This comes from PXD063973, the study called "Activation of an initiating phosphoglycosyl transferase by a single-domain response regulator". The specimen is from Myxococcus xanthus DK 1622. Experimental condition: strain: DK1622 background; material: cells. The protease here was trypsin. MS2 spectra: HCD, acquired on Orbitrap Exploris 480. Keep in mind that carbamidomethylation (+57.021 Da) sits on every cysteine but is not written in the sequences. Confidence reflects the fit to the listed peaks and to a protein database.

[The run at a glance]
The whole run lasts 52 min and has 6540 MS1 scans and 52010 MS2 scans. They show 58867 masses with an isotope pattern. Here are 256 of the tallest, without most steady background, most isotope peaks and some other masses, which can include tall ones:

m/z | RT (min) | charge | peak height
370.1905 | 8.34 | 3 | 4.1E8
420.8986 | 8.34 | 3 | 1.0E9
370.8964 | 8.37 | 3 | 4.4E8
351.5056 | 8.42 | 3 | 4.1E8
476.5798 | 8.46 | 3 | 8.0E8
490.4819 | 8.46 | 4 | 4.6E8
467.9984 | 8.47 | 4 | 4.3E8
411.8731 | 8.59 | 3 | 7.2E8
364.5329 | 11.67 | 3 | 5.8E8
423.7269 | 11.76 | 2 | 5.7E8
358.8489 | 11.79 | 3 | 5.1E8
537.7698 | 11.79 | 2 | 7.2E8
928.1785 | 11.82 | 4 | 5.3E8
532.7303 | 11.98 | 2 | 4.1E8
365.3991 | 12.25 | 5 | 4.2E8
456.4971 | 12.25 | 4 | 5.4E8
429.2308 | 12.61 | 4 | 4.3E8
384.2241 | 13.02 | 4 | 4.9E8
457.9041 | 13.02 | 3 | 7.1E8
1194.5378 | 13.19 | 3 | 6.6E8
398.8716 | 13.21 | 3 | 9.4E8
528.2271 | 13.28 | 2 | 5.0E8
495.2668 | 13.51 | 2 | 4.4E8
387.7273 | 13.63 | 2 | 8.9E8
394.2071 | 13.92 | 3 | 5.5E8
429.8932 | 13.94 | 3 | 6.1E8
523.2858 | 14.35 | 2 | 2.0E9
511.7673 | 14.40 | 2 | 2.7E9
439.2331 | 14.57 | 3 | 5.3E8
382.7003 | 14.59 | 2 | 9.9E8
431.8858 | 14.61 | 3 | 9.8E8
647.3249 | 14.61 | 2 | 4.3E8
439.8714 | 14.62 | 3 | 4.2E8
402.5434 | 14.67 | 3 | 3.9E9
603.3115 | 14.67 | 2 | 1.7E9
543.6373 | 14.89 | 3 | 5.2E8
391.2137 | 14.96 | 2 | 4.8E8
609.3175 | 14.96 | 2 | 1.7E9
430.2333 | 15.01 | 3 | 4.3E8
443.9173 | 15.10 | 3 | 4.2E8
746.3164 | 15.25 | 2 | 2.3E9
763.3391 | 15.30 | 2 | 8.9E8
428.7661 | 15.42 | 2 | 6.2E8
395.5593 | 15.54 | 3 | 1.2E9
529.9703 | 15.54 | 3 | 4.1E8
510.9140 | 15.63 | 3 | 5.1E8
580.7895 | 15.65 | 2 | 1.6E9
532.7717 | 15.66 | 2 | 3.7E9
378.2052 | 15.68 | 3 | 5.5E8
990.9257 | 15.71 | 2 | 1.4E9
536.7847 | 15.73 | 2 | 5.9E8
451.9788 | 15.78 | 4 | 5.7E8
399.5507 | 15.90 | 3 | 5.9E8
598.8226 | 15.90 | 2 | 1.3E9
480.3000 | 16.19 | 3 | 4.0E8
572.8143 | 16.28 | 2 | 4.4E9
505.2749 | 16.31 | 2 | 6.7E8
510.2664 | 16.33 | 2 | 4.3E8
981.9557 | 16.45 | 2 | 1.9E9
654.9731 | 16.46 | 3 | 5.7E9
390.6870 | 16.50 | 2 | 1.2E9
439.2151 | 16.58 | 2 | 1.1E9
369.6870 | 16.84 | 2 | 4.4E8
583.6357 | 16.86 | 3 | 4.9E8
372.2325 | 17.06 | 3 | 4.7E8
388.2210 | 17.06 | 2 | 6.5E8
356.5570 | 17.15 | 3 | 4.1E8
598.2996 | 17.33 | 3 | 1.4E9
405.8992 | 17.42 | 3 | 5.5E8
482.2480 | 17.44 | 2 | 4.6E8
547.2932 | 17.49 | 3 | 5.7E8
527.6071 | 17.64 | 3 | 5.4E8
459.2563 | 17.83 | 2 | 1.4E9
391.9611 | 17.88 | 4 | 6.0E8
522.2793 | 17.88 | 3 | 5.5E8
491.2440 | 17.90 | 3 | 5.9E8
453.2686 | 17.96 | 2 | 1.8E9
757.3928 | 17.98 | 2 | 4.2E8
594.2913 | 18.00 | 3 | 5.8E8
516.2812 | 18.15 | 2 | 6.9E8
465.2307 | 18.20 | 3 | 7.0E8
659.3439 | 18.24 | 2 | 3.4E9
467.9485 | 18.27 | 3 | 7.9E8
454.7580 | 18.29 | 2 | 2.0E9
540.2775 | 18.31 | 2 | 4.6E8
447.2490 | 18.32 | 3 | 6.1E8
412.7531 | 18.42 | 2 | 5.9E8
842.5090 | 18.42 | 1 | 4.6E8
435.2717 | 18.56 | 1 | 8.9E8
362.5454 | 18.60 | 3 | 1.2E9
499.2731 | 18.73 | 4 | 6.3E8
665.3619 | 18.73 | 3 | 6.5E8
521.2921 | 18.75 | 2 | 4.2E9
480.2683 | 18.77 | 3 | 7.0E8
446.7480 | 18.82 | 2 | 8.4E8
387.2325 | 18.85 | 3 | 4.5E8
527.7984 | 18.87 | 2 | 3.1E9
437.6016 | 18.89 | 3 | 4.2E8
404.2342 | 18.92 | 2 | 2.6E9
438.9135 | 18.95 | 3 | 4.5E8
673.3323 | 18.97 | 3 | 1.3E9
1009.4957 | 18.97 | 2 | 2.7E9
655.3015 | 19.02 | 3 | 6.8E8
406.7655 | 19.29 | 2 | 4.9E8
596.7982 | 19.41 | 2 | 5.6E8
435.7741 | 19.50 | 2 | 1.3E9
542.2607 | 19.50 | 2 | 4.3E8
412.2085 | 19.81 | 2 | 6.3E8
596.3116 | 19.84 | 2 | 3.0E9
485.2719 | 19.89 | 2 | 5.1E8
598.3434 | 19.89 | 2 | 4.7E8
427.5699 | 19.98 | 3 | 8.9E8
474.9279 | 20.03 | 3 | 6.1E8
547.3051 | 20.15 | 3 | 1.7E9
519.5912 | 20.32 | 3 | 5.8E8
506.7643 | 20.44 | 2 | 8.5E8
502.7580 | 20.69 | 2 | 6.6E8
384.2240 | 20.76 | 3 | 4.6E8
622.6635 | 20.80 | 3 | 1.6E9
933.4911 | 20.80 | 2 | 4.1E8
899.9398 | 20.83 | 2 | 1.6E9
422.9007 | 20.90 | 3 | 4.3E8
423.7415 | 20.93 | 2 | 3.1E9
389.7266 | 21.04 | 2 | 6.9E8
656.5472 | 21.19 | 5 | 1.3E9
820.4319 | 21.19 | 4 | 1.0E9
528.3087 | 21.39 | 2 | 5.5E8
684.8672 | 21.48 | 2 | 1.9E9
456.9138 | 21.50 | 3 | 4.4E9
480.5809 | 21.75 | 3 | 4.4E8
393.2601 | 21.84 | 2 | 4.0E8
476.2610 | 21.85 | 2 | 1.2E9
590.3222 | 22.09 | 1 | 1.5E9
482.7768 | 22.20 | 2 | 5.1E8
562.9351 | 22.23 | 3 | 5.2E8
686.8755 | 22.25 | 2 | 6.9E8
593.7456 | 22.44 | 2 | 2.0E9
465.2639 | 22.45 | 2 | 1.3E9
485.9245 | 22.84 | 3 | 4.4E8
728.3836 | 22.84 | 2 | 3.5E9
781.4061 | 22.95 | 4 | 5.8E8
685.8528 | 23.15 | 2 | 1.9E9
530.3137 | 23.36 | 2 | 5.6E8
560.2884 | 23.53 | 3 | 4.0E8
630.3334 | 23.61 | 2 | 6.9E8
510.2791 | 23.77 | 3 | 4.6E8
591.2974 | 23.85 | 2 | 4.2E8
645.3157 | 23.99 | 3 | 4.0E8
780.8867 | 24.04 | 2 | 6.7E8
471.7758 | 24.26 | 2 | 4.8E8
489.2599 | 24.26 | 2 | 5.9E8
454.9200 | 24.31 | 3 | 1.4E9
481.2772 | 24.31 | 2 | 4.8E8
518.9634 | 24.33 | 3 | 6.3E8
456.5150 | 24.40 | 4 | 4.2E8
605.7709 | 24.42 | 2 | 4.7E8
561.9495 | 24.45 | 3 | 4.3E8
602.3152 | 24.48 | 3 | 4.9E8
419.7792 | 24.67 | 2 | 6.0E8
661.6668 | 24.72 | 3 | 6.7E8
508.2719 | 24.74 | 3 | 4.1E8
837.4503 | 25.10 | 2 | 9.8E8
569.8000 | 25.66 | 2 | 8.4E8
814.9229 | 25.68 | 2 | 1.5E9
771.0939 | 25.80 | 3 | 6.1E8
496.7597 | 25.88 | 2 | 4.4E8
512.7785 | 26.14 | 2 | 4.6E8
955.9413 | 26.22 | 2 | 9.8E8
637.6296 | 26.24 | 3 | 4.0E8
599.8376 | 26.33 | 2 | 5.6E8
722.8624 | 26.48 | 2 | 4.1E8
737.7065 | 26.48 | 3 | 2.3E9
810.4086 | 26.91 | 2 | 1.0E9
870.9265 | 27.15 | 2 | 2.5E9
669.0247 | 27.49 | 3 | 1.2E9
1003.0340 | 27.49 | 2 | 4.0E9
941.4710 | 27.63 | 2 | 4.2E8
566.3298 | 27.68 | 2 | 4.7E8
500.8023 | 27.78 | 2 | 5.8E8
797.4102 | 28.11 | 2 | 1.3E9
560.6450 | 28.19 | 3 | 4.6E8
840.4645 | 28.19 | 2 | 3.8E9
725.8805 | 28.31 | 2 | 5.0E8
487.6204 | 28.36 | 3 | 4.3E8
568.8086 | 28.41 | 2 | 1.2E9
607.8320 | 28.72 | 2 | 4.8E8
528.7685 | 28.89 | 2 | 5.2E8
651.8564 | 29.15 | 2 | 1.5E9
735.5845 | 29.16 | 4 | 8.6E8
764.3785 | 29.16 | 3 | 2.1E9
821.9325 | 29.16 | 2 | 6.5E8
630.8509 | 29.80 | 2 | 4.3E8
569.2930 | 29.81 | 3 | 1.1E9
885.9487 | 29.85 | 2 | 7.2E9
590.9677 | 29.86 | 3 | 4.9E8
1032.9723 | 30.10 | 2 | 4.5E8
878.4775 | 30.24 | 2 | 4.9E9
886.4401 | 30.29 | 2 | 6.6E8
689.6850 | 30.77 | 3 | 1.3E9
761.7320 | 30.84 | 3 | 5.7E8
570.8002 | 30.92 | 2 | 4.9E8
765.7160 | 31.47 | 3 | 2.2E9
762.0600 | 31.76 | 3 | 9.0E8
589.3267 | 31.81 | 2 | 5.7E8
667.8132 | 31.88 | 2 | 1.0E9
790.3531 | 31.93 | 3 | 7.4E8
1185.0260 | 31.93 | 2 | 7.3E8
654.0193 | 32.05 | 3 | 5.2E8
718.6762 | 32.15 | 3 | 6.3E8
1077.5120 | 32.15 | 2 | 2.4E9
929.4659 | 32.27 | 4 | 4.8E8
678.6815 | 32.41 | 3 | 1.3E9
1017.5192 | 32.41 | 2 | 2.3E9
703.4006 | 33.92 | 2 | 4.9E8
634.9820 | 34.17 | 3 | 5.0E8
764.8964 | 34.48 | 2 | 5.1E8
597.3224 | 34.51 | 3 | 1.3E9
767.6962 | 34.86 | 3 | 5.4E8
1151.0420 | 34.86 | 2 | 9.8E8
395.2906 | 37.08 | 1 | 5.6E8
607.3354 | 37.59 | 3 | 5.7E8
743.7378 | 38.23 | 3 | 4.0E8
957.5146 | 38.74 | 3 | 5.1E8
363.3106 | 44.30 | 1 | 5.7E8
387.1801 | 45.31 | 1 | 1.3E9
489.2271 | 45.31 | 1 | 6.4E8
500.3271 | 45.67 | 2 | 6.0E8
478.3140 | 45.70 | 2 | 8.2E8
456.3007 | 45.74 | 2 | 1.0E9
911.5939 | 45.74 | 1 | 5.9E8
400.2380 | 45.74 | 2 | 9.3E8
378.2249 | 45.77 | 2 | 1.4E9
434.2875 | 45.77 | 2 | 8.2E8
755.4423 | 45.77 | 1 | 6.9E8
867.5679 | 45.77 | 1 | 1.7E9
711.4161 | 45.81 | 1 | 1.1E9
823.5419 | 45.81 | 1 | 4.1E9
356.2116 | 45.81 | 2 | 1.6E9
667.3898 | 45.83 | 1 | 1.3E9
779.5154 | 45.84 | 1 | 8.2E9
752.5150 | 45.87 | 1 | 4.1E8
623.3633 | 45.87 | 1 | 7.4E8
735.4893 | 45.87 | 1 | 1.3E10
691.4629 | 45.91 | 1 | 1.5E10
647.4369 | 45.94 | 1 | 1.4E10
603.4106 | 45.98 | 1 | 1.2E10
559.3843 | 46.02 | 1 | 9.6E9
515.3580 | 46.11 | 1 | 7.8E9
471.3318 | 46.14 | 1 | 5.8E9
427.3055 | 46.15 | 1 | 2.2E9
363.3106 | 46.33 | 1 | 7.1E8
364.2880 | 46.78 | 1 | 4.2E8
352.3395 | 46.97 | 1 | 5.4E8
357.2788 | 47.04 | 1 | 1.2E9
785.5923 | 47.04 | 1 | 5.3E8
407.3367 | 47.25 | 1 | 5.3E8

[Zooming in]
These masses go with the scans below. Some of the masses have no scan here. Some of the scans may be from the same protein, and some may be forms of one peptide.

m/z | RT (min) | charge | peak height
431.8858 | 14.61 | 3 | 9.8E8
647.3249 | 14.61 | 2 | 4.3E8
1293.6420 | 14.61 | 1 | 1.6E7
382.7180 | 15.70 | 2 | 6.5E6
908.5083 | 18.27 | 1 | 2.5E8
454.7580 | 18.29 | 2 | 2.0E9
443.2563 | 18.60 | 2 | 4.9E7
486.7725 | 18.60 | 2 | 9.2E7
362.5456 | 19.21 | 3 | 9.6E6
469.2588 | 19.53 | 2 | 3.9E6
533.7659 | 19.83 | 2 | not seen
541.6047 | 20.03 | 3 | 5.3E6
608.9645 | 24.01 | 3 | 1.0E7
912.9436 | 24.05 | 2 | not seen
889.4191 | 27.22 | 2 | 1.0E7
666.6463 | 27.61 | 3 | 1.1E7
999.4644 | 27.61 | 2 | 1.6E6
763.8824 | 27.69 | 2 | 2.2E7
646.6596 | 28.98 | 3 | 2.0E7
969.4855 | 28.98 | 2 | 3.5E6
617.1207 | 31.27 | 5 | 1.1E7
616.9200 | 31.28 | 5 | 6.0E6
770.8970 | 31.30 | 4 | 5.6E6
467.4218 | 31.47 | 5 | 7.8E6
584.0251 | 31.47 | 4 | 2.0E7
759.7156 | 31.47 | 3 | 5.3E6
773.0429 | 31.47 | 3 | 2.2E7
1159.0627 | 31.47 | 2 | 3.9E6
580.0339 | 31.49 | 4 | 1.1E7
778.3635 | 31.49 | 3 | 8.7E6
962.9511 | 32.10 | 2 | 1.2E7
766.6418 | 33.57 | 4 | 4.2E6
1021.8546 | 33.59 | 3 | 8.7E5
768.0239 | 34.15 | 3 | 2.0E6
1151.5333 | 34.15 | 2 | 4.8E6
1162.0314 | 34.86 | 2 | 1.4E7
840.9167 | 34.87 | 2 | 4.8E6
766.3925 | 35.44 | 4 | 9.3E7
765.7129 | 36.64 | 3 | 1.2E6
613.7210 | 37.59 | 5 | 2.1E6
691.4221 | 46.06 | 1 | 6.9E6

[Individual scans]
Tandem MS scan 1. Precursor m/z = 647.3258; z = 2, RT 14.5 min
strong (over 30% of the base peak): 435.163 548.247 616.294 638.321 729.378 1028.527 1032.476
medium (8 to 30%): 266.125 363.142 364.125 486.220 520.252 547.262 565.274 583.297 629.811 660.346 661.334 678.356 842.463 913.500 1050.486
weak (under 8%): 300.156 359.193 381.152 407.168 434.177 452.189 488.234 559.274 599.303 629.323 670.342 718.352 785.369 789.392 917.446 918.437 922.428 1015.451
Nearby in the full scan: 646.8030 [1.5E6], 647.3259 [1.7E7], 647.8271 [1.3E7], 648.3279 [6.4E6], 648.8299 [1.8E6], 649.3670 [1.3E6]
Likeliest peptide: QHDALLGAEDPK
Posterior probability: 99%
Close rivals: none found
Fragment annotation:
  266.13 b2
  300.16 int. DAL
  359.19 y3
  363.14 b3-H2O
  364.13 b3-NH3
  381.15 b3
  434.18 b4-H2O
  435.16 b4-NH3
  452.19 b4
  488.23 y4
  547.26 b5-H2O
  548.25 b5-NH3
  559.27 y5
  565.27 b5
  583.30 y11 2+
  616.29 y6
  638.32 parent-H2O 2+
  660.35 b6-H2O
  661.33 b6-NH3
  678.36 b6
  718.35 b7-NH3
  729.38 y7
  789.39 b8-NH3
  842.46 y8
  913.50 y9
  917.45 b9-H2O
  918.44 b9-NH3
  1028.53 y10
  1032.48 b10-H2O
  1050.49 b10

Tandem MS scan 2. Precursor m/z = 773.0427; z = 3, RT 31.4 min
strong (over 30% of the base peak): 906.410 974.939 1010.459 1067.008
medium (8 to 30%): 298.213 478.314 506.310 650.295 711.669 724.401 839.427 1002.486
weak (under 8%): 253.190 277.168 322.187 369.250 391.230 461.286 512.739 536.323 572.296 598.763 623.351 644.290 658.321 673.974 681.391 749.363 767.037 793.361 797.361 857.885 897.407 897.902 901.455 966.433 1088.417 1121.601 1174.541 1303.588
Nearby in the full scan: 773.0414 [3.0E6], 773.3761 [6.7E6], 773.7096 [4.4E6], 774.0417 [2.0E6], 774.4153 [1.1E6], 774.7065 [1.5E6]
Likeliest peptide: AILAHPEFIEGDYDTSFLTR and a sodium ion in place of a proton (+21.982 Da), position not fixed by the fragments
Posterior probability: 90%
Close rivals: none found
Fragment annotation:
  298.21 b3
  322.19 int. LAH
  369.25 b4
  478.31 a5
  506.31 b5
  536.32 y4
  572.30 b10 2+
  623.35 y5
  658.32 b12 2+
  673.97 y17 3+
  711.67 y18 3+
  724.40 y6
  749.36 y19 3+
  767.04 parent-H2O 3+
  797.36 b14 2+
  839.43 y7
  857.89 y14 2+
  897.41 y15-H2O 2+
  897.90 y15-NH3 2+
  901.46 b8
  906.41 y15 2+
  966.43 y16-NH3 2+
  974.94 y16 2+
  1002.49 y8
  1010.46 y17 2+
  1067.01 y18 2+
  1174.54 y10
  1303.59 y11

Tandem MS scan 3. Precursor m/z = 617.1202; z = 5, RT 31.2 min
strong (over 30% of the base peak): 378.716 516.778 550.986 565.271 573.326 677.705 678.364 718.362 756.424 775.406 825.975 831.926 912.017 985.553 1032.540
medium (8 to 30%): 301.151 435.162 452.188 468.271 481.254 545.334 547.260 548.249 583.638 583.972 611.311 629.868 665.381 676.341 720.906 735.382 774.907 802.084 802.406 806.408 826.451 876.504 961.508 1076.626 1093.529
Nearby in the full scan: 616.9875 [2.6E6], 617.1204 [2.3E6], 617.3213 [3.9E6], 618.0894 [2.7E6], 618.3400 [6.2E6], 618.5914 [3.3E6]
Likeliest peptide: QHDALLGAEDPKLSEM[+15.9949]ALLASVVHTYQK at M+1
Posterior probability: 90%
Close rivals: none found
Fragment annotation:
  435.16 b4-NH3
  452.19 b4
  481.25 y8 2+
  516.78 y9 2+
  547.26 b5-H2O
  548.25 b5-NH3
  565.27 b5
  573.33 y10 2+
  629.87 y11 2+
  665.38 y12 2+
  676.34 y5
  677.71 y18 3+
  678.36 b6
  718.36 b7-NH3
  735.38 b7
  775.41 y6
  802.41 b23 3+
  806.41 b8
  961.51 y8
  1032.54 y9

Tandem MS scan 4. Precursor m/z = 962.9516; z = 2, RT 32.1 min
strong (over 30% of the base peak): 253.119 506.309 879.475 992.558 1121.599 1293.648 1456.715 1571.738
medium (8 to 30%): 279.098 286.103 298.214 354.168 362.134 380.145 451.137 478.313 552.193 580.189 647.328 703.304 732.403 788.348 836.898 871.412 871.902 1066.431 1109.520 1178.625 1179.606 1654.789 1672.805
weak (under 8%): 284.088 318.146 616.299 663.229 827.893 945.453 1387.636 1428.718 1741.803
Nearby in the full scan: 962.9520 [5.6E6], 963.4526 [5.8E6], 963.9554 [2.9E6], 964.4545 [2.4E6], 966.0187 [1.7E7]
Likeliest peptide: AILAHPEFIEGDYDTSF
Posterior probability: 99%
Close rivals: none found
Fragment annotation:
  253.12 y2
  279.10 int. DY
  298.21 b3
  354.17 y3
  362.13 int. YDT-H2O
  380.15 int. YDT
  478.31 a5
  506.31 b5
  616.30 int. PEFIE
  647.33 b12 2+
  732.40 b7
  827.89 b15-H2O 2+
  836.90 b15 2+
  871.41 b16-H2O 2+
  879.48 b8
  992.56 b9
  1121.60 b10
  1178.63 b11
  1293.65 b12
  1428.72 a13
  1456.72 b13
  1571.74 b14
  1654.79 b15-H2O
  1741.80 b16-H2O

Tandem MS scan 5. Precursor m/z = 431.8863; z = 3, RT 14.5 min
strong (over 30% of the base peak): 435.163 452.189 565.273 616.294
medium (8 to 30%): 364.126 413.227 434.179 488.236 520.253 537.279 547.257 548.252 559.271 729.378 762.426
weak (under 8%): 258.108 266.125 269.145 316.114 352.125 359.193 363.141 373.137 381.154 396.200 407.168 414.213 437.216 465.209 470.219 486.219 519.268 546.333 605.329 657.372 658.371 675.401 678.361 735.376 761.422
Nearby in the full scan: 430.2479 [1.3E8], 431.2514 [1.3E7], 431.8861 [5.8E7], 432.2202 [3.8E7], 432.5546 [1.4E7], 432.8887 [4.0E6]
Same neutral mass as scan 1, at another charge and at about the same time. Shared peaks include that scan's b4, b5, b6, y3, y4, y5, y6 and y7.
Likeliest peptide: QHDALLGAEDPK
Posterior probability: 99%
Close rivals: none found
Fragment annotation:
  258.11 int. GAE
  266.13 b2
  316.11 int. AED
  359.19 y3
  363.14 b3-H2O
  364.13 b3-NH3
  373.14 int. GAED
  381.15 b3
  434.18 b4-H2O
  435.16 b4-NH3
  437.22 int. HDAL
  452.19 b4
  488.24 y4
  537.28 a5
  547.26 b5-H2O
  548.25 b5-NH3
  559.27 y5
  565.27 b5
  616.29 y6
  678.36 b6
  729.38 y7
  735.38 b7

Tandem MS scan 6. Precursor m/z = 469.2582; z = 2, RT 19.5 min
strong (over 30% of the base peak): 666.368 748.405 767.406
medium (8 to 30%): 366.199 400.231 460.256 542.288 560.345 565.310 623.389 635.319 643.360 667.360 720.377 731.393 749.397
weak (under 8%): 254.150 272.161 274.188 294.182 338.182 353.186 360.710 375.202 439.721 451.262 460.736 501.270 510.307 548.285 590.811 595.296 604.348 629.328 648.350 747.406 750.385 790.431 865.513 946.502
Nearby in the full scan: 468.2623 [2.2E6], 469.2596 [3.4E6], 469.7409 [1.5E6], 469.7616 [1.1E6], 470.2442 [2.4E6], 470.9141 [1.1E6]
Likeliest peptide: GITTNIRY
Posterior probability: 99%
Close rivals: none found
Fragment annotation:
  254.15 b3-H2O
  272.16 b3
  338.18 y2
  375.20 y6-H2O 2+
  451.26 y3
  460.26 parent-H2O 2+
  548.29 y4-NH3
  565.31 y4
  648.35 y5-H2O
  749.40 y6-H2O
  750.39 y6-NH3
  767.41 y6

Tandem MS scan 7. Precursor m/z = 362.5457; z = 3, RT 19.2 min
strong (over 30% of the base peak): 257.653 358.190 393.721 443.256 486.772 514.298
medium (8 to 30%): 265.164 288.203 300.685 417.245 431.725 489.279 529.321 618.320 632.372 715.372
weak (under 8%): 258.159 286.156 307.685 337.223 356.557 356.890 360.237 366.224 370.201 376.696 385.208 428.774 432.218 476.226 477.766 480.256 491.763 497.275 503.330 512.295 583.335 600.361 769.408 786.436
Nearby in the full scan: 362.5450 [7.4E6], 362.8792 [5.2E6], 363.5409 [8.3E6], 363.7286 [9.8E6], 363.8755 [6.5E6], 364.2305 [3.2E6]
Likeliest peptide: LSVWAPTRR
Posterior probability: 99%
Close rivals: none found
Fragment annotation:
  265.16 y4 2+
  300.69 y5 2+
  385.21 y6-NH3 2+
  393.72 y6 2+
  443.26 y7 2+
  477.77 y8-H2O 2+
  486.77 y8 2+
  512.30 y4-NH3
  529.32 y4
  583.34 y5-NH3
  600.36 y5
  769.41 y6-NH3
  786.44 y6
Further peaks fit a co-eluting peptide: LLFPEEGKR/3 at m/z 363.54, with y3 360.24, y4 489.28, y5 618.32, y6 715.37

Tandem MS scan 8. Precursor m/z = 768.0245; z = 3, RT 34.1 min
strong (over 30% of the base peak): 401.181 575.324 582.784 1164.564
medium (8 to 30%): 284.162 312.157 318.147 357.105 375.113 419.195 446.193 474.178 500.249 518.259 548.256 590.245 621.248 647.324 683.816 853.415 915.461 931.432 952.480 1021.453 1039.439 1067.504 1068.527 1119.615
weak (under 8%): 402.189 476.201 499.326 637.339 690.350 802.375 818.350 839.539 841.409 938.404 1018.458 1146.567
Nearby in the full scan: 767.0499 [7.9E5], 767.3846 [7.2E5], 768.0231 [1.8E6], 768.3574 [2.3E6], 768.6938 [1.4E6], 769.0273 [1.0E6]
Likeliest peptide: DDSGVFPGYTVPN[+0.9840]VYDPMISK
Posterior probability: 99%
Close rivals: none found
Fragment annotation:
  312.16 int. VPN[+0.9840]
  318.15 int. PGY
  357.11 b4-H2O
  375.11 b4
  419.20 int. PGYT
  474.18 b5
  518.26 int. PGYTV
  575.32 y5
  582.78 y10 2+
  590.25 int. PN[+0.9840]VYD
  621.25 b6
  690.35 y6
  841.41 y15 2+
  853.42 y7
  938.40 b9
  952.48 y8
  1039.44 b10
  1067.50 y9
  1146.57 y10-H2O
  1164.56 y10

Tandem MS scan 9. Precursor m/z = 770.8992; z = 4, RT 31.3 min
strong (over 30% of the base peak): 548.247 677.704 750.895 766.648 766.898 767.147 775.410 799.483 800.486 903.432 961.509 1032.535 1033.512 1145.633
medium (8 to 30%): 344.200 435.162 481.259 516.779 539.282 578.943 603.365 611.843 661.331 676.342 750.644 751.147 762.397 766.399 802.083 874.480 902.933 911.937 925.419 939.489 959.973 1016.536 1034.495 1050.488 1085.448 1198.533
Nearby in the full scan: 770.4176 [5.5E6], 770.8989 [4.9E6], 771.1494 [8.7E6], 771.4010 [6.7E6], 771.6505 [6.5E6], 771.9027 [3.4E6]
Likeliest peptide: QHDALLGAEDPKLSEM[+15.9949]ALLASVVHTYQK
Posterior probability: 90%
Close rivals: none found
Fragment annotation:
  435.16 b4-NH3
  481.26 y8 2+
  516.78 y9 2+
  539.28 y4
  548.25 b5-NH3
  661.33 b6-NH3
  676.34 y5
  677.70 y18 3+
  766.40 parent-H2O 4+
  766.65 parent-NH3 4+
  766.90 parent-NH3 4+ M+1
  767.15 parent-NH3 4+ M+2
  775.41 y6
  874.48 y7
  902.93 b17-H2O 2+
  903.43 b17-NH3 2+
  911.94 b17 2+
  959.97 b18-NH3 2+
  961.51 y8
  1050.49 b10
  1145.63 y10
Further peaks fit a co-eluting peptide: VMLLCTGDMGFAAR/2 at m/z 771.36, with b3 344.20, y9 925.42, y10 1085.45, y11 1198.53

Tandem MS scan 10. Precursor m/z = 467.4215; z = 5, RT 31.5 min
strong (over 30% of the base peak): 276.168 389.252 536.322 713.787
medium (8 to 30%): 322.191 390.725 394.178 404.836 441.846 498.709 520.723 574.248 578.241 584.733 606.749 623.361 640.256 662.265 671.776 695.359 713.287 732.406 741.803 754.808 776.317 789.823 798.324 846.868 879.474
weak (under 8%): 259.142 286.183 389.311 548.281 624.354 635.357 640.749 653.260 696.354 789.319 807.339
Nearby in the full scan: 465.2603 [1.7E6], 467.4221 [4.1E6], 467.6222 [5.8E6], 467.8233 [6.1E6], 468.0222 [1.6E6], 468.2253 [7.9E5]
Likeliest peptide: AILAHPEFIEGDYDTSFLTR and a calcium ion in place of two protons (+37.947 Da), position not fixed by the fragments
Posterior probability: 40%
Close rivals: none found
Fragment annotation:
  259.14 y2-NH3
  276.17 y2
  322.19 int. LAH
  389.25 y3
  520.72 y8 2+
  536.32 y4
  578.24 y9 2+
  606.75 y10 2+
  623.36 y5
  662.27 y11-H2O 2+
  732.41 b7
  846.87 b15-H2O 2+
  879.47 b8

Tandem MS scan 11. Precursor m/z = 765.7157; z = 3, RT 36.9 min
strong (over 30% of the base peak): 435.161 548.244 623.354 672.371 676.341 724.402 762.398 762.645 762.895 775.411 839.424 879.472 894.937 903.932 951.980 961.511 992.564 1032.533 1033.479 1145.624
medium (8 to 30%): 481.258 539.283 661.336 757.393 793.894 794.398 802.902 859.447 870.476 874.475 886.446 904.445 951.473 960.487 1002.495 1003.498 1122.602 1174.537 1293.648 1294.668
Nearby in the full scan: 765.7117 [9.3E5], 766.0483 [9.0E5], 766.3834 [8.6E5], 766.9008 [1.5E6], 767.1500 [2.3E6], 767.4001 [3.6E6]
Compared with scan 2, this peptide measures about 21.98 Da lighter. Recurring here: that scan's y5, y6, y7, y8 and y10. Moved by the same mass: scan 2's b8 to 879.47.
Likeliest peptide: AILAHPEFIEGDYDTSFLTR
Posterior probability: 90%
Close rivals: none found
Fragment annotation:
  623.35 y5
  724.40 y6
  839.42 y7
  879.47 b8
  992.56 b9
  1002.50 y8
  1003.50 y8 M+1
  1174.54 y10
  1293.65 b12

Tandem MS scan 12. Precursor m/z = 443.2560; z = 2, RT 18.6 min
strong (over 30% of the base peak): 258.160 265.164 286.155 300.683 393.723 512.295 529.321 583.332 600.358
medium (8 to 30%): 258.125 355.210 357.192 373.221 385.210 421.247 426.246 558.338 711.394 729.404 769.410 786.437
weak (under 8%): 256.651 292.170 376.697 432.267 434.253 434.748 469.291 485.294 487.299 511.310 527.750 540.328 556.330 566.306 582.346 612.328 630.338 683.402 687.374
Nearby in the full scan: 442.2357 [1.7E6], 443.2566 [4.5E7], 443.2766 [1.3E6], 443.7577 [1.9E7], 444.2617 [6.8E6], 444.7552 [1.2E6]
Relative to scan 7, the neutral mass is about 200.12 Da lighter. Shared peaks include scan 7's y4, y4 2+, y5, y5 2+, y6 and y6 2+.
Likeliest peptide: VWAPTRR
Posterior probability: 98%
Close rivals: none found
Fragment annotation:
  256.65 y4-NH3 2+
  258.13 int. WA
  258.16 a2
  265.16 y4 2+
  286.16 b2
  292.17 y5-NH3 2+
  300.68 y5 2+
  355.21 int. PTR
  357.19 b3
  385.21 y6-NH3 2+
  393.72 y6 2+
  426.25 int. APTR
  432.27 y3
  434.25 parent-H2O 2+
  434.75 parent-NH3 2+
  511.31 y4-H2O
  512.30 y4-NH3
  529.32 y4
  582.35 y5-H2O
  583.33 y5-NH3
  600.36 y5
  683.40 a6
  711.39 b6
  769.41 y6-NH3
  786.44 y6

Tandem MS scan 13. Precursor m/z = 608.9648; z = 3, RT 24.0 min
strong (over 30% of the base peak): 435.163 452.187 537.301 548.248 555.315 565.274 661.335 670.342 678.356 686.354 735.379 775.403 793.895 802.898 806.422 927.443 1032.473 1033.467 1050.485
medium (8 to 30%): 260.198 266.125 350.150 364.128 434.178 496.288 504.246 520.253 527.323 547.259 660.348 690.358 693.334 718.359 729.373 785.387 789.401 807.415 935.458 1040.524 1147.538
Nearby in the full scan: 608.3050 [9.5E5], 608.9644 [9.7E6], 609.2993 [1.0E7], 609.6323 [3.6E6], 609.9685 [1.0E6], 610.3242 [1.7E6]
Compared with scan 5, this peptide measures about 531.24 Da heavier. Shared peaks include that scan's b2, b4, b5, b6 and b7.
Likeliest peptide: QHDALLGAEDPKLSEMA
Posterior probability: 99%
Close rivals: none found
Fragment annotation:
  266.13 b2
  364.13 b3-NH3
  434.18 b4-H2O
  435.16 b4-NH3
  452.19 b4
  547.26 b5-H2O
  548.25 b5-NH3
  555.32 int. PKLSE
  565.27 b5
  660.35 b6-H2O
  661.34 b6-NH3
  678.36 b6
  686.35 b13-NH3 2+
  718.36 b7-NH3
  729.37 b14-H2O 2+
  735.38 b7
  775.40 y7
  793.90 b15-H2O 2+
  802.90 b15 2+
  806.42 b8
  935.46 b9
  1032.47 b10-H2O
  1033.47 b10-NH3
  1050.49 b10
  1147.54 b11

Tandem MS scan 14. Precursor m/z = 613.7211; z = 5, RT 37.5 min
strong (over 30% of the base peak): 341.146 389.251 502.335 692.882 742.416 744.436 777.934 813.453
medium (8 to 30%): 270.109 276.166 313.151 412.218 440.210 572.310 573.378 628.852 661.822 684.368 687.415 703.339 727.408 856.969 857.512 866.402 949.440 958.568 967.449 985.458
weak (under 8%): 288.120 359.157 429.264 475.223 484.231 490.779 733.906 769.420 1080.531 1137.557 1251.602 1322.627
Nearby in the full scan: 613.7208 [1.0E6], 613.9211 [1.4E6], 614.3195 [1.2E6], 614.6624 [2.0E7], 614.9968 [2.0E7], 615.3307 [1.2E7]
Likeliest peptide: QHDALLGAEDPKLSEMALLASVVHTYQK
Posterior probability: 60%
Close rivals: none found
Fragment annotation: none made

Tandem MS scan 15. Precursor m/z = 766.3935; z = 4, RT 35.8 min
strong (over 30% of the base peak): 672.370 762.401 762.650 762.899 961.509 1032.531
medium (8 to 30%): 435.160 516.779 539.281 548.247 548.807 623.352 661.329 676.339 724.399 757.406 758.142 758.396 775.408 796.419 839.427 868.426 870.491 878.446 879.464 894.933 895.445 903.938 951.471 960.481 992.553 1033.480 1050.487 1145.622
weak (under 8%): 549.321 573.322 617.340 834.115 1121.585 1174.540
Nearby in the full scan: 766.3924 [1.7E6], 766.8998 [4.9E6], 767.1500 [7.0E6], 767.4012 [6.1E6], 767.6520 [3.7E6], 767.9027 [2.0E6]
Likeliest peptide: QHDALLGAEDPKLS[-18.0106]EM[+15.9949]ALLASVVHTYQK
Posterior probability: 20%
Close rivals: QHDALLGAEDPKLSE[-18.0106]M[+15.9949]ALLASVVHTYQK (confidence 15%)
Positional isomers that this scan does not fully resolve.
Fragment annotation for the first candidate:
  435.16 b4-NH3
  516.78 y9 2+
  539.28 y4
  548.25 b5-NH3
  573.32 y10 2+
  661.33 b6-NH3
  676.34 y5
  757.41 y6-H2O
  758.40 y6-NH3
  775.41 y6
  796.42 b23 3+
  961.51 y8
  1032.53 y9
  1050.49 b10
  1145.62 y10

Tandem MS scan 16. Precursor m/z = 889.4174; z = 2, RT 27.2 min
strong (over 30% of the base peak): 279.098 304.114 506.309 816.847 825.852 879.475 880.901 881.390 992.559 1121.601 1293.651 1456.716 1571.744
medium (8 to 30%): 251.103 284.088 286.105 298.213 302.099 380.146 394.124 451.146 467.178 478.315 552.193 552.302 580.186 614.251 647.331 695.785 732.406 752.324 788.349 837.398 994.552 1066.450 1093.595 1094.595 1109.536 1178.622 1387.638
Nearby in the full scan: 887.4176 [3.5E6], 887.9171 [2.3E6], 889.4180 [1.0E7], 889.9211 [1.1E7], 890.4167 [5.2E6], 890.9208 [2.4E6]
Against scan 4, this peptide measures about 147.07 Da lighter. Recurring here: scan 4's b8, b9, b10, b11, b12, b12 2+, b13 and b14.
Likeliest peptide: AILAHPEFIEGDYDTS
Posterior probability: 99%
Close rivals: none found
Fragment annotation:
  251.10 int. DY-CO
  279.10 int. DY
  284.09 int. EGD-H2O
  298.21 b3
  302.10 int. EGD
  304.11 y3-H2O
  380.15 int. YDT
  394.12 int. DYD
  451.15 int. GDYD
  467.18 y4-H2O
  478.32 a5
  506.31 b5
  552.30 b10-H2O 2+
  647.33 b12 2+
  732.41 b7
  788.35 y14-H2O 2+
  879.48 b8
  880.90 parent-NH3 2+
  992.56 b9
  1121.60 b10
  1178.62 b11
  1293.65 b12
  1456.72 b13
  1571.74 b14

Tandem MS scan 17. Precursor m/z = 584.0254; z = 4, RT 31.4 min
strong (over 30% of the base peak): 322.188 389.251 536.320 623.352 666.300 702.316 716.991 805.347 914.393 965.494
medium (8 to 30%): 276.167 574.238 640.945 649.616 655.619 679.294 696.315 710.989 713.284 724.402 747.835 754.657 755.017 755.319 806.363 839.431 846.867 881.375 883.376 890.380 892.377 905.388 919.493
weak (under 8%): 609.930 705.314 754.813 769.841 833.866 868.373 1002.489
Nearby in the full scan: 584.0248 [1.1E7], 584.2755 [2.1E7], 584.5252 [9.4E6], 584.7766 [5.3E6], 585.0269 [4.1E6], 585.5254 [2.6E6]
Relative to scan 11, the neutral mass is about 37.95 Da heavier. Shared peaks include scan 11's y5, y6, y7 and y8.
Likeliest peptide: AILAHPEFIEGDYDTSFLTR plus a calcium ion in place of two protons (+37.947 Da), site not determined
Posterior probability: 90%
Close rivals: none found
Fragment annotation:
  276.17 y2
  322.19 int. LAH
  389.25 y3
  536.32 y4
  623.35 y5
  655.62 y16 3+
  666.30 b12 2+
  679.29 y17 3+
  716.99 y18 3+
  724.40 y6
  747.84 b13 2+
  805.35 b14 2+
  839.43 y7
  846.87 b15-H2O 2+
  890.38 b16-H2O 2+
  905.39 y15-H2O 2+
  914.39 y15 2+
  1002.49 y8

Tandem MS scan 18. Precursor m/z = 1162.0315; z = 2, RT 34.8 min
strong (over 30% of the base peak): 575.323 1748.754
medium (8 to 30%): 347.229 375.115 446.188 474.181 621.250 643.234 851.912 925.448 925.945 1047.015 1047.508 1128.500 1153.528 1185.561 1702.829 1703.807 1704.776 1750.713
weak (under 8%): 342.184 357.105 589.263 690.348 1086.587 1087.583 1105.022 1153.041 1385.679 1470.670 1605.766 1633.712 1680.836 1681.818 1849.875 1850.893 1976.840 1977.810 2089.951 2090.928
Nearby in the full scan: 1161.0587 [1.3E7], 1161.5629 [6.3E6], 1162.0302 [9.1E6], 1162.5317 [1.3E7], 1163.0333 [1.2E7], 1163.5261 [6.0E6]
Likeliest peptide: unidentified

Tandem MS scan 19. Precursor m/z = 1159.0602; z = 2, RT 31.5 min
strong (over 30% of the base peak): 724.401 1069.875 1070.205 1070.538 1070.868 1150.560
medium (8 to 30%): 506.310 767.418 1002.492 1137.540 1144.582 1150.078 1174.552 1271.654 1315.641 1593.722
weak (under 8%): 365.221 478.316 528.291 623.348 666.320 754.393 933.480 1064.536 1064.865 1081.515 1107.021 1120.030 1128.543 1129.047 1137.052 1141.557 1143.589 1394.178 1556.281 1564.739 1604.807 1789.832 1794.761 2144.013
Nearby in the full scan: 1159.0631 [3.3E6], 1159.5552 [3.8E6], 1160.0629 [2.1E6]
Likeliest peptide: AILAHPEFIEGDYDTSFLTR and a sodium ion in place of a proton (+21.982 Da), position not fixed by the fragments
Posterior probability: 40%
Close rivals: none found
Fragment annotation:
  478.32 a5
  506.31 b5
  623.35 y5
  724.40 y6
  754.39 b7
  1002.49 y8
  1143.59 b10
  1144.58 b10 M+1
  1150.56 parent-NH3 2+
  1174.55 y10
  1315.64 b12
  1593.72 b14
  1794.76 y15-NH3

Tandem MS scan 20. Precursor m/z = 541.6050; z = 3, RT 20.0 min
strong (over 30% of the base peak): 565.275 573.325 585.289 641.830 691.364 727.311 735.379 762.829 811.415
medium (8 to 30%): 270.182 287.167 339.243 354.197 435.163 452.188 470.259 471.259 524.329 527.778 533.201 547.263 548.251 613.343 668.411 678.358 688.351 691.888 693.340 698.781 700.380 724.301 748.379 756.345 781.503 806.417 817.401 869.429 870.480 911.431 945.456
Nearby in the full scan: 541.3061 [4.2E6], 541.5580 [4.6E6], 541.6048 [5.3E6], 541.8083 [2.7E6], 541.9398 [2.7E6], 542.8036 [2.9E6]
Relative to scan 13, this peptide measures about 202.08 Da lighter. The peaks in common include that scan's b4, b5, b6, b7 and b8. Moved by the same mass: that scan's y7 to 573.33 (y5 here).
Likeliest peptide: QHDALLGAEDPKLSE
Posterior probability: 99%
Close rivals: none found
Fragment annotation:
  287.17 y5 2+
  435.16 b4-NH3
  452.19 b4
  547.26 b5-H2O
  548.25 b5-NH3
  565.28 b5
  573.33 y5
  678.36 b6
  688.35 y6
  735.38 b7
  806.42 b8
  817.40 y7
  945.46 y9

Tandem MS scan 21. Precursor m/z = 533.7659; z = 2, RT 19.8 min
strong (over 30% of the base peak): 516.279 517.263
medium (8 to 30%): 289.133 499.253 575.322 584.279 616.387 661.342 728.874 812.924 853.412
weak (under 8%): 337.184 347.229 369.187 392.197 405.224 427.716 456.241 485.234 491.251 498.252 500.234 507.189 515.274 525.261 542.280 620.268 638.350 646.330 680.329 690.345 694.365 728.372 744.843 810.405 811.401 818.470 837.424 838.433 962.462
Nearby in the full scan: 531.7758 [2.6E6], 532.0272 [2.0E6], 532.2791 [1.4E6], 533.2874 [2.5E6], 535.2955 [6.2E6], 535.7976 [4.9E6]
Compared with scan 8, the neutral mass is about 1235.53 Da lighter. Shared peaks include that scan's y5, y6 and y7.
Likeliest peptide: NVYDPMISK
Posterior probability: 99%
Close rivals: none found
Fragment annotation:
  347.23 y3
  525.26 parent-NH3 2+
  575.32 y5
  690.35 y6
  853.41 y7

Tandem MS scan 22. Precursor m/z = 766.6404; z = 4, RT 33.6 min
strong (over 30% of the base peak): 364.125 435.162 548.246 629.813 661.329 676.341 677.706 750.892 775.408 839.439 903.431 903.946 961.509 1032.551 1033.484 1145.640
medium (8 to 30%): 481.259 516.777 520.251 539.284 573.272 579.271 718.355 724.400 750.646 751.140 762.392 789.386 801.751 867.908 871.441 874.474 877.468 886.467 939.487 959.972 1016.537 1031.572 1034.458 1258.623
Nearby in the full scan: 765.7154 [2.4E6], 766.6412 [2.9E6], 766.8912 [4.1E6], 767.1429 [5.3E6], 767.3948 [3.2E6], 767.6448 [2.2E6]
Against scan 9, this peptide measures about 17.04 Da lighter. Recurring here: that scan's y5, y6, y7, y8, y8 2+, y9 2+, y10 and y18 3+. Shifted by that mass, divided by the ion's charge: scan 9's b17 2+ to 903.43.
Likeliest peptide: [-17.0265]-QHDALLGAEDPKLSEM[+15.9949]ALLASVVHTYQK
Posterior probability: 99%
Close rivals: none found
Fragment annotation:
  364.13 b3
  435.16 b4
  481.26 y8 2+
  516.78 y9 2+
  520.25 a5
  539.28 y4
  548.25 b5
  629.81 b12 2+
  661.33 b6
  676.34 y5
  677.71 y18 3+
  718.36 b7
  750.65 parent-CH4SO 4+
  750.89 parent-CH4SO 4+ M+1
  751.14 parent-CH4SO 4+ M+2
  762.39 parent-NH3 4+
  775.41 y6
  789.39 b8
  801.75 y22 3+
  839.44 y23 3+
  867.91 b16 2+
  874.47 y7
  903.43 b17 2+
  959.97 b18 2+
  961.51 y8
  1032.55 y9
  1145.64 y10
  1258.62 b12

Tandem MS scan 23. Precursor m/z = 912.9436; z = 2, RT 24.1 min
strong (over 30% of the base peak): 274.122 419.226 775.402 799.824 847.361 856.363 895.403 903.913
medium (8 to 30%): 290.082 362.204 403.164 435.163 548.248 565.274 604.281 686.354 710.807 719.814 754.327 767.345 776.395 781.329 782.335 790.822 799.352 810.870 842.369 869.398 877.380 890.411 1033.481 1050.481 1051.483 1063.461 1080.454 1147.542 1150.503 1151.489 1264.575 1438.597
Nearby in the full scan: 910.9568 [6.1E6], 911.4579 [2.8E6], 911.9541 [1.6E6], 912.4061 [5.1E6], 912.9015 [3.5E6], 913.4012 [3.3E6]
The same neutral mass as scan 13, at another charge and at about the same time. The peaks in common include that scan's b5, b10, b11 and y7.
Likeliest peptide: QHDALLGAEDPKLSEMA
Posterior probability: 60%
Close rivals: none found
Fragment annotation:
  435.16 b4-NH3
  548.25 b5-NH3
  565.27 b5
  686.35 b13-NH3 2+
  775.40 y7
  1050.48 b10
  1051.48 b10 M+1
  1147.54 b11

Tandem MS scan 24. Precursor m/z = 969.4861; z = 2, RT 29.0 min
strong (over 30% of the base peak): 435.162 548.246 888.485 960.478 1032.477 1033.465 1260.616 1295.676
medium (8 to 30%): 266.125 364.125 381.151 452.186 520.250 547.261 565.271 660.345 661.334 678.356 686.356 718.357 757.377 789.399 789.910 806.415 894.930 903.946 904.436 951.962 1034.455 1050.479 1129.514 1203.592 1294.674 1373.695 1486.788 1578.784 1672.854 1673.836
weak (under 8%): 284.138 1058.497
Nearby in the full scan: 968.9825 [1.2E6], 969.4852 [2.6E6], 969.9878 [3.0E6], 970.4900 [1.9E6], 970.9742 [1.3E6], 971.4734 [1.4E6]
Against scan 13, this peptide measures about 113.09 Da heavier. The peaks in common include scan 13's b2, b4, b5, b6, b8 and b10. Moved by the same mass: scan 13's y7 to 888.49 (y8 here).
Likeliest peptide: QHDALLGAEDPKLSEMAL
Posterior probability: 99%
Close rivals: none found
Fragment annotation:
  266.13 b2
  364.13 b3-NH3
  381.15 b3
  435.16 b4-NH3
  452.19 b4
  547.26 b5-H2O
  548.25 b5-NH3
  565.27 b5
  660.35 b6-H2O
  661.33 b6-NH3
  678.36 b6
  686.36 b13-NH3 2+
  718.36 b7-NH3
  806.42 b8
  888.49 y8
  894.93 b17-H2O 2+
  903.95 b17 2+
  960.48 parent-H2O 2+
  1032.48 b10-H2O
  1033.47 b10-NH3
  1050.48 b10
  1129.51 b11-H2O
  1203.59 y11
  1260.62 y12
  1373.70 y13
  1486.79 y14
  1672.85 y16

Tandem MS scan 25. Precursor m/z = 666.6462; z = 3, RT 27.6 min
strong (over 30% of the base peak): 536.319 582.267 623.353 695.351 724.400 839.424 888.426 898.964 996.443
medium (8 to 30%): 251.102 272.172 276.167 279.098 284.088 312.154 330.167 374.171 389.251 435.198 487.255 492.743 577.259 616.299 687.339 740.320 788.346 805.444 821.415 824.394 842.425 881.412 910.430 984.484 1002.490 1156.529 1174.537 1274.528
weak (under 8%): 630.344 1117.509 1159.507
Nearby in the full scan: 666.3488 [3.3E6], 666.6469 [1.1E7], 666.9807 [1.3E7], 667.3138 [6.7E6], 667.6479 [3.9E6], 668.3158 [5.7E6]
Compared with scan 11, the neutral mass is about 297.21 Da lighter. The peaks in common include scan 11's y5, y6, y7, y8 and y10. Shifted by that mass: scan 11's b8 to 582.27 (b5 here), b9 to 695.35 (b6 here), b12 to 996.44 (b9 here).
Likeliest peptide: AHPEFIEGDYDTSFLTR
Posterior probability: 99%
Close rivals: none found
Fragment annotation:
  251.10 int. DY-CO
  276.17 y2
  279.10 int. DY
  374.17 int. PEF
  389.25 y3
  435.20 b4
  487.26 int. PEFI
  492.74 y8-H2O 2+
  536.32 y4
  582.27 b5
  616.30 int. PEFIE
  623.35 y5
  695.35 b6
  724.40 y6
  821.42 y7-H2O
  824.39 b7
  839.42 y7
  881.41 b8
  984.48 y8-H2O
  996.44 b9
  1002.49 y8
  1117.51 y9
  1156.53 y10-H2O
  1159.51 b10
  1174.54 y10
  1274.53 b11

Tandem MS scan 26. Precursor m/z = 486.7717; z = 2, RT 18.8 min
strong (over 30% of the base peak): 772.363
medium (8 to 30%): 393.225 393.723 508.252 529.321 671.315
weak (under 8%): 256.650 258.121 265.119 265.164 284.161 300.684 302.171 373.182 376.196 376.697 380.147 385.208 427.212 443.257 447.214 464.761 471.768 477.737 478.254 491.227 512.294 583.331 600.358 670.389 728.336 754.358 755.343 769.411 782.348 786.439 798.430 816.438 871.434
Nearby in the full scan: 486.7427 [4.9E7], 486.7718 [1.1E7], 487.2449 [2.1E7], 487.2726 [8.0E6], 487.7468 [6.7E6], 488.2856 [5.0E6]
Relative to scan 12, the neutral mass is about 87.03 Da heavier. The two peak together, so the shorter may have broken off the longer in the ion source. Recurring here: that scan's y4, y4 2+, y5, y5 2+, y6 and y6 2+. Moved by the same mass: that scan's b6 to 798.43 (b7 here).
Likeliest peptide: SVWAPTRR
Posterior probability: 99%
Close rivals: none found
Fragment annotation:
  256.65 y4-NH3 2+
  265.16 y4 2+
  300.68 y5 2+
  385.21 y6-NH3 2+
  393.72 y6 2+
  443.26 y7 2+
  512.29 y4-NH3
  529.32 y4
  583.33 y5-NH3
  600.36 y5
  769.41 y6-NH3
  786.44 y6
  798.43 b7

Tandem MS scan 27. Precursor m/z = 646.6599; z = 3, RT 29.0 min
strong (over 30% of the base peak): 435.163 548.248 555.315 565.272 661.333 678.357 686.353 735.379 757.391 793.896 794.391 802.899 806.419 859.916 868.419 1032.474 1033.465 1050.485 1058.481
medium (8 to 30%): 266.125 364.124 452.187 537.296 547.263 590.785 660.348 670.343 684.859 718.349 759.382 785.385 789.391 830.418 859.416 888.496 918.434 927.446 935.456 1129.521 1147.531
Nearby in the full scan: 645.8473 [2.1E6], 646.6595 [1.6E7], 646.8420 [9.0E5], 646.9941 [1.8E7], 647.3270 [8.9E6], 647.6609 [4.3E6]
The same neutral mass as scan 24, in a different charge state and at about the same time. Shared peaks include that scan's b2, b4, b5, b6, b8 and b10.
Likeliest peptide: QHDALLGAEDPKLSEMAL
Posterior probability: 99%
Close rivals: none found
Fragment annotation:
  266.13 b2
  364.12 b3-NH3
  435.16 b4-NH3
  452.19 b4
  547.26 b5-H2O
  548.25 b5-NH3
  555.32 int. PKLSE
  565.27 b5
  660.35 b6-H2O
  661.33 b6-NH3
  678.36 b6
  686.35 b13-NH3 2+
  718.35 b7-NH3
  735.38 b7
  789.39 b8-NH3
  793.90 b15-H2O 2+
  794.39 b15-NH3 2+
  802.90 b15 2+
  806.42 b8
  859.42 b16-H2O 2+
  859.92 b16-H2O 2+ M+1
  868.42 b16 2+
  918.43 b9-NH3
  935.46 b9
  1032.47 b10-H2O
  1033.47 b10-NH3
  1050.49 b10
  1129.52 b11-H2O
  1147.53 b11

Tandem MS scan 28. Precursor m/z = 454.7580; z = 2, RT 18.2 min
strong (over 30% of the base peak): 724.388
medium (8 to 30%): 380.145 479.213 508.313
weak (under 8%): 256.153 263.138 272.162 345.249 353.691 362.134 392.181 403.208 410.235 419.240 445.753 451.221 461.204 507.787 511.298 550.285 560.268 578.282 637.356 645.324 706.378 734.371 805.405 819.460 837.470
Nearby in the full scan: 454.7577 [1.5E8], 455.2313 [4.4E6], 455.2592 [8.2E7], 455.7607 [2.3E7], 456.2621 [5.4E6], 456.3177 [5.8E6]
Likeliest peptide: ALSEYVVK
Posterior probability: 99%
Close rivals: none found
Fragment annotation:
  263.14 int. YV
  272.16 b3
  345.25 y3
  353.69 y6-H2O 2+
  362.13 int. SEY-H2O
  380.15 int. SEY
  392.18 int. EYV
  410.24 y7-H2O 2+
  419.24 y7 2+
  445.75 parent-H2O 2+
  479.21 int. SEYV
  508.31 y4
  637.36 y5
  645.32 b6-H2O
  706.38 y6-H2O
  724.39 y6
  819.46 y7-H2O
  837.47 y7

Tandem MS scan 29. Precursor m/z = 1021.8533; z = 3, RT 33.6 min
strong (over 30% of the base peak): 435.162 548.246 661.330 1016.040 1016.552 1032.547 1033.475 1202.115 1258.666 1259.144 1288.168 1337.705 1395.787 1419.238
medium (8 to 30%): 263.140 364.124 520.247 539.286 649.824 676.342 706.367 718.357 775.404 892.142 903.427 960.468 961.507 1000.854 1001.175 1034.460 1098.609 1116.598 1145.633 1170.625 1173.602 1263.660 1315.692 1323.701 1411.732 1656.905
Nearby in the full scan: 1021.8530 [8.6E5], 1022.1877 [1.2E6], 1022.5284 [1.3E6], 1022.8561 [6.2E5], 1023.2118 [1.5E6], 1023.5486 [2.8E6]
The same neutral mass as scan 22, at another charge and at about the same time. Shared peaks include scan 22's b7, b17 2+, y4, y5, y6, y8, y9 and y10.
Likeliest peptide: [-17.0265]-QHDALLGAEDPKLSEM[+15.9949]ALLASVVHTYQK
Posterior probability: 90%
Close rivals: none found
Fragment annotation:
  364.12 b3
  435.16 b4
  539.29 y4
  548.25 b5
  661.33 b6
  676.34 y5
  718.36 b7
  775.40 y6
  903.43 b17 2+
  961.51 y8
  1016.04 y18 2+
  1032.55 y9
  1033.48 b10
  1145.63 y10
  1173.60 y21 2+
  1202.12 y22 2+
  1258.67 y23 2+

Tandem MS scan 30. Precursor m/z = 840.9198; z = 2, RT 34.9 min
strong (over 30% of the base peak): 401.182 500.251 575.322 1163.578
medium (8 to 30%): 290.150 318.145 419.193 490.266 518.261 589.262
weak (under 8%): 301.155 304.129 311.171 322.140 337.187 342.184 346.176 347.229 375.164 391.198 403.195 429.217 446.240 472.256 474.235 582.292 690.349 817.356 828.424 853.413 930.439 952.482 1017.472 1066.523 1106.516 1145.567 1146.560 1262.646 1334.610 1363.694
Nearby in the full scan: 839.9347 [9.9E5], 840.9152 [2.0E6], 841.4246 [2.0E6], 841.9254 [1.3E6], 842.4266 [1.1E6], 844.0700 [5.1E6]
Against scan 21, this peptide measures about 614.31 Da heavier. Shared peaks include scan 21's y3, y5, y6 and y7.
Likeliest peptide: PGYTVPNVYDPMISK
Posterior probability: 99%
Close rivals: none found
Fragment annotation:
  290.15 a3
  304.13 int. GYT-H2O
  311.17 int. VPN
  318.15 b3
  322.14 int. GYT
  342.18 int. PMI
  347.23 y3
  391.20 a4
  401.18 b4-H2O
  419.19 b4
  429.22 int. PMIS
  474.24 int. PNVY
  490.27 a5
  500.25 b5-H2O
  518.26 b5
  575.32 y5
  582.29 y10 2+
  589.26 int. PNVYD
  690.35 y6
  828.42 b8
  853.41 y7
  952.48 y8
  1066.52 y9
  1106.52 b10
  1145.57 y10-H2O
  1146.56 y10-NH3
  1163.58 y10
  1262.65 y11
  1334.61 b12
  1363.69 y12

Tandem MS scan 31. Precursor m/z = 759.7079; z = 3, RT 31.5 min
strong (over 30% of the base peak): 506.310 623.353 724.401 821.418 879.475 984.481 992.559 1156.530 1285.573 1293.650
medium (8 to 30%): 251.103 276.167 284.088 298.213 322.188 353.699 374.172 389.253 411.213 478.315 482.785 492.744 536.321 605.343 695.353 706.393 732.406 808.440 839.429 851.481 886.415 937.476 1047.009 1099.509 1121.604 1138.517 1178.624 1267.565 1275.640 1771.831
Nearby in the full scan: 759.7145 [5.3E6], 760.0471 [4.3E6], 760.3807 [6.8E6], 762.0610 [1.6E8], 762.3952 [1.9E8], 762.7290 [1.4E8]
Compared with scan 11, the neutral mass is about 18.02 Da lighter. The peaks in common include scan 11's b8, b9, b12, y5 and y6. Shifted by that mass: scan 11's y7 to 821.42, y8 to 984.48, y10 to 1156.53.
Likeliest peptide: AILAHPEFIEGDYD[-18.0106]TSFLTR
Posterior probability: 65%
Close rivals: AILAHPEFIEGDYDT[-18.0106]SFLTR (confidence 20%)
Positional isomers that this scan does not fully resolve.
Fragment annotation for the first candidate:
  276.17 y2
  298.21 b3
  322.19 int. LAH
  353.70 y6-H2O 2+
  374.17 int. PEF
  389.25 y3
  411.21 y7 2+
  478.32 a5
  492.74 y8 2+
  506.31 b5
  536.32 y4
  605.34 y5-H2O
  623.35 y5
  706.39 y6-H2O
  724.40 y6
  732.41 b7
  821.42 y7
  851.48 a8
  879.48 b8
  886.42 y15 2+
  984.48 y8
  992.56 b9
  1047.01 y18 2+
  1099.51 y9
  1121.60 b10
  1138.52 y10-H2O
  1156.53 y10
  1178.62 b11
  1267.57 y11-H2O
  1275.64 b12-H2O
  1285.57 y11
  1293.65 b12
  1771.83 y15

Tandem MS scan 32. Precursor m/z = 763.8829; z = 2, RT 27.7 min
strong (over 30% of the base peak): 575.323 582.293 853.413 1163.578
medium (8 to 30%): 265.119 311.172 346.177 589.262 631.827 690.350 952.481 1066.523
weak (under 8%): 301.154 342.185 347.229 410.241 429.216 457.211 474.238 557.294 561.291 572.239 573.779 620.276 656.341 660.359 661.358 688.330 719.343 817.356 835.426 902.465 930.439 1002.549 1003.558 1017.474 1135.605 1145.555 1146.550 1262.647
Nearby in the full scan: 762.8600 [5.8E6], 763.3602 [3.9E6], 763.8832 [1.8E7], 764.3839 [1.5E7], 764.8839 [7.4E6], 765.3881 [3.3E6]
Relative to scan 30, the neutral mass is about 154.07 Da lighter. The peaks in common include scan 30's y5, y6, y7, y8, y9, y10, y10 2+ and y11. Shifted by that mass: that scan's b4 to 265.12 (b2 here).
Likeliest peptide: YTVPNVYDPMISK
Posterior probability: 99%
Close rivals: none found
Fragment annotation:
  265.12 b2
  311.17 int. VPN
  342.19 int. PMI
  346.18 b3-H2O
  347.23 y3
  410.24 int. VPNV
  429.22 int. PMIS
  457.21 int. DPMI
  474.24 int. PNVY
  573.78 y10-NH3 2+
  575.32 y5
  582.29 y10 2+
  589.26 int. PNVYD
  631.83 y11 2+
  656.34 b6-H2O
  690.35 y6
  853.41 y7
  952.48 y8
  1066.52 y9
  1146.55 y10-NH3
  1163.58 y10
  1262.65 y11

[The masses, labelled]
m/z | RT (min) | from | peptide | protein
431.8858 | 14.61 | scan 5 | QHDALLGAEDPK | pccA
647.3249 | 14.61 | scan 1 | QHDALLGAEDPK | pccA
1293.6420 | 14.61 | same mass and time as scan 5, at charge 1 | QHDALLGAEDPK | pccA
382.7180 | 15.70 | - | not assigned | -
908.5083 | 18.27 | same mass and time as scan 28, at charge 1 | ALSEYVVK | pccA
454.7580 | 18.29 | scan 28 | ALSEYVVK | pccA
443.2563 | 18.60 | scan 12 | VWAPTRR | pccA
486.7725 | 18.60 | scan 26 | SVWAPTRR | pccA
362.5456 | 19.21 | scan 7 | LSVWAPTRR | pccA
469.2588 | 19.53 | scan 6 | GITTNIRY | pccA
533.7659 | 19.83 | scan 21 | NVYDPMISK | pccA
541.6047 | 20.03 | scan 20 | QHDALLGAEDPKLSE | pccA
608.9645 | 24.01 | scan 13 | QHDALLGAEDPKLSEMA | pccA
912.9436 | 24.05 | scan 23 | QHDALLGAEDPKLSEMA (uncertain) | pccA, if the peptide is right
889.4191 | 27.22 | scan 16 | AILAHPEFIEGDYDTS | pccA
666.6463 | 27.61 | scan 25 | AHPEFIEGDYDTSFLTR | pccA
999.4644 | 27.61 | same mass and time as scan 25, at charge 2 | AHPEFIEGDYDTSFLTR | pccA
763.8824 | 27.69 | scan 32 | YTVPNVYDPMISK | pccA
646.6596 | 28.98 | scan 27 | QHDALLGAEDPKLSEMAL | pccA
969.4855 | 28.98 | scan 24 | QHDALLGAEDPKLSEMAL | pccA
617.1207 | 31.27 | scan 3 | QHDALLGAEDPKLSEM[+15.9949]ALLASVVHTYQK at M+1 | pccA
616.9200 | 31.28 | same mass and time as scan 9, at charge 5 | QHDALLGAEDPKLSEM[+15.9949]ALLASVVHTYQK | pccA
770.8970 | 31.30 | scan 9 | QHDALLGAEDPKLSEM[+15.9949]ALLASVVHTYQK | pccA
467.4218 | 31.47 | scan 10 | AILAHPEFIEGDYDTSFLTR with a calcium ion in place of two protons (+37.947 Da); the site is not settled (only a guess) | pccA, if the peptide is right
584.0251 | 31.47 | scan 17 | AILAHPEFIEGDYDTSFLTR with a calcium ion in place of two protons (+37.947 Da); the site is not settled | pccA
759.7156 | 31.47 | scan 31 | AILAHPEFIEGDYD[-18.0106]TSFLTR (site uncertain) | pccA
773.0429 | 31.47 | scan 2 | AILAHPEFIEGDYDTSFLTR plus a sodium ion in place of a proton (+21.982 Da), site not determined | pccA
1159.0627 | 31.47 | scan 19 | AILAHPEFIEGDYDTSFLTR with a sodium ion in place of a proton (+21.982 Da) (unlocalised) (only a guess) | pccA, if the peptide is right
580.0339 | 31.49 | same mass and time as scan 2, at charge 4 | AILAHPEFIEGDYDTSFLTR with a sodium ion in place of a proton (+21.982 Da); the site is not settled | pccA
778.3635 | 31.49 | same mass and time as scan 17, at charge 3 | AILAHPEFIEGDYDTSFLTR and a calcium ion in place of two protons (+37.947 Da), position not fixed by the fragments | pccA
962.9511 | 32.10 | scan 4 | AILAHPEFIEGDYDTSF | pccA
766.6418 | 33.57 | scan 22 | [-17.0265]-QHDALLGAEDPKLSEM[+15.9949]ALLASVVHTYQK | pccA
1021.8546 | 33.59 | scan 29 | [-17.0265]-QHDALLGAEDPKLSEM[+15.9949]ALLASVVHTYQK | pccA
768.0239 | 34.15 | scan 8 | DDSGVFPGYTVPN[+0.9840]VYDPMISK | pccA
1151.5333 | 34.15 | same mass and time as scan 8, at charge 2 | DDSGVFPGYTVPN[+0.9840]VYDPMISK | pccA
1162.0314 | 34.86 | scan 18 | not assigned | -
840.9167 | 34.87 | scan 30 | PGYTVPNVYDPMISK | pccA
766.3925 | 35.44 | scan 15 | QHDALLGAEDPKLS[-18.0106]EM[+15.9949]ALLASVVHTYQK (only a guess) | pccA, if the peptide is right
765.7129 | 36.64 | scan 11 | AILAHPEFIEGDYDTSFLTR | pccA
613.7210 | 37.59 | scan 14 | QHDALLGAEDPKLSEMALLASVVHTYQK (uncertain) | pccA, if the peptide is right
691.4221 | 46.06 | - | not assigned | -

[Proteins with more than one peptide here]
- Scans 1, 2, 3, 4, 5, 6, 7, 8, 9, 11, 12, 13, 16, 17, 20, 21, 22, 24, 25, 26, 27, 28, 29, 30, 31 and 32: 18 peptides of Propionyl-CoA carboxylase, alpha subunit (pccA, Q1DDA2). These scans cover residues 369-398, 407-422 and 425-472 of its 505 residues. Scans 10, 14, 15, 19 and 23 may belong here too.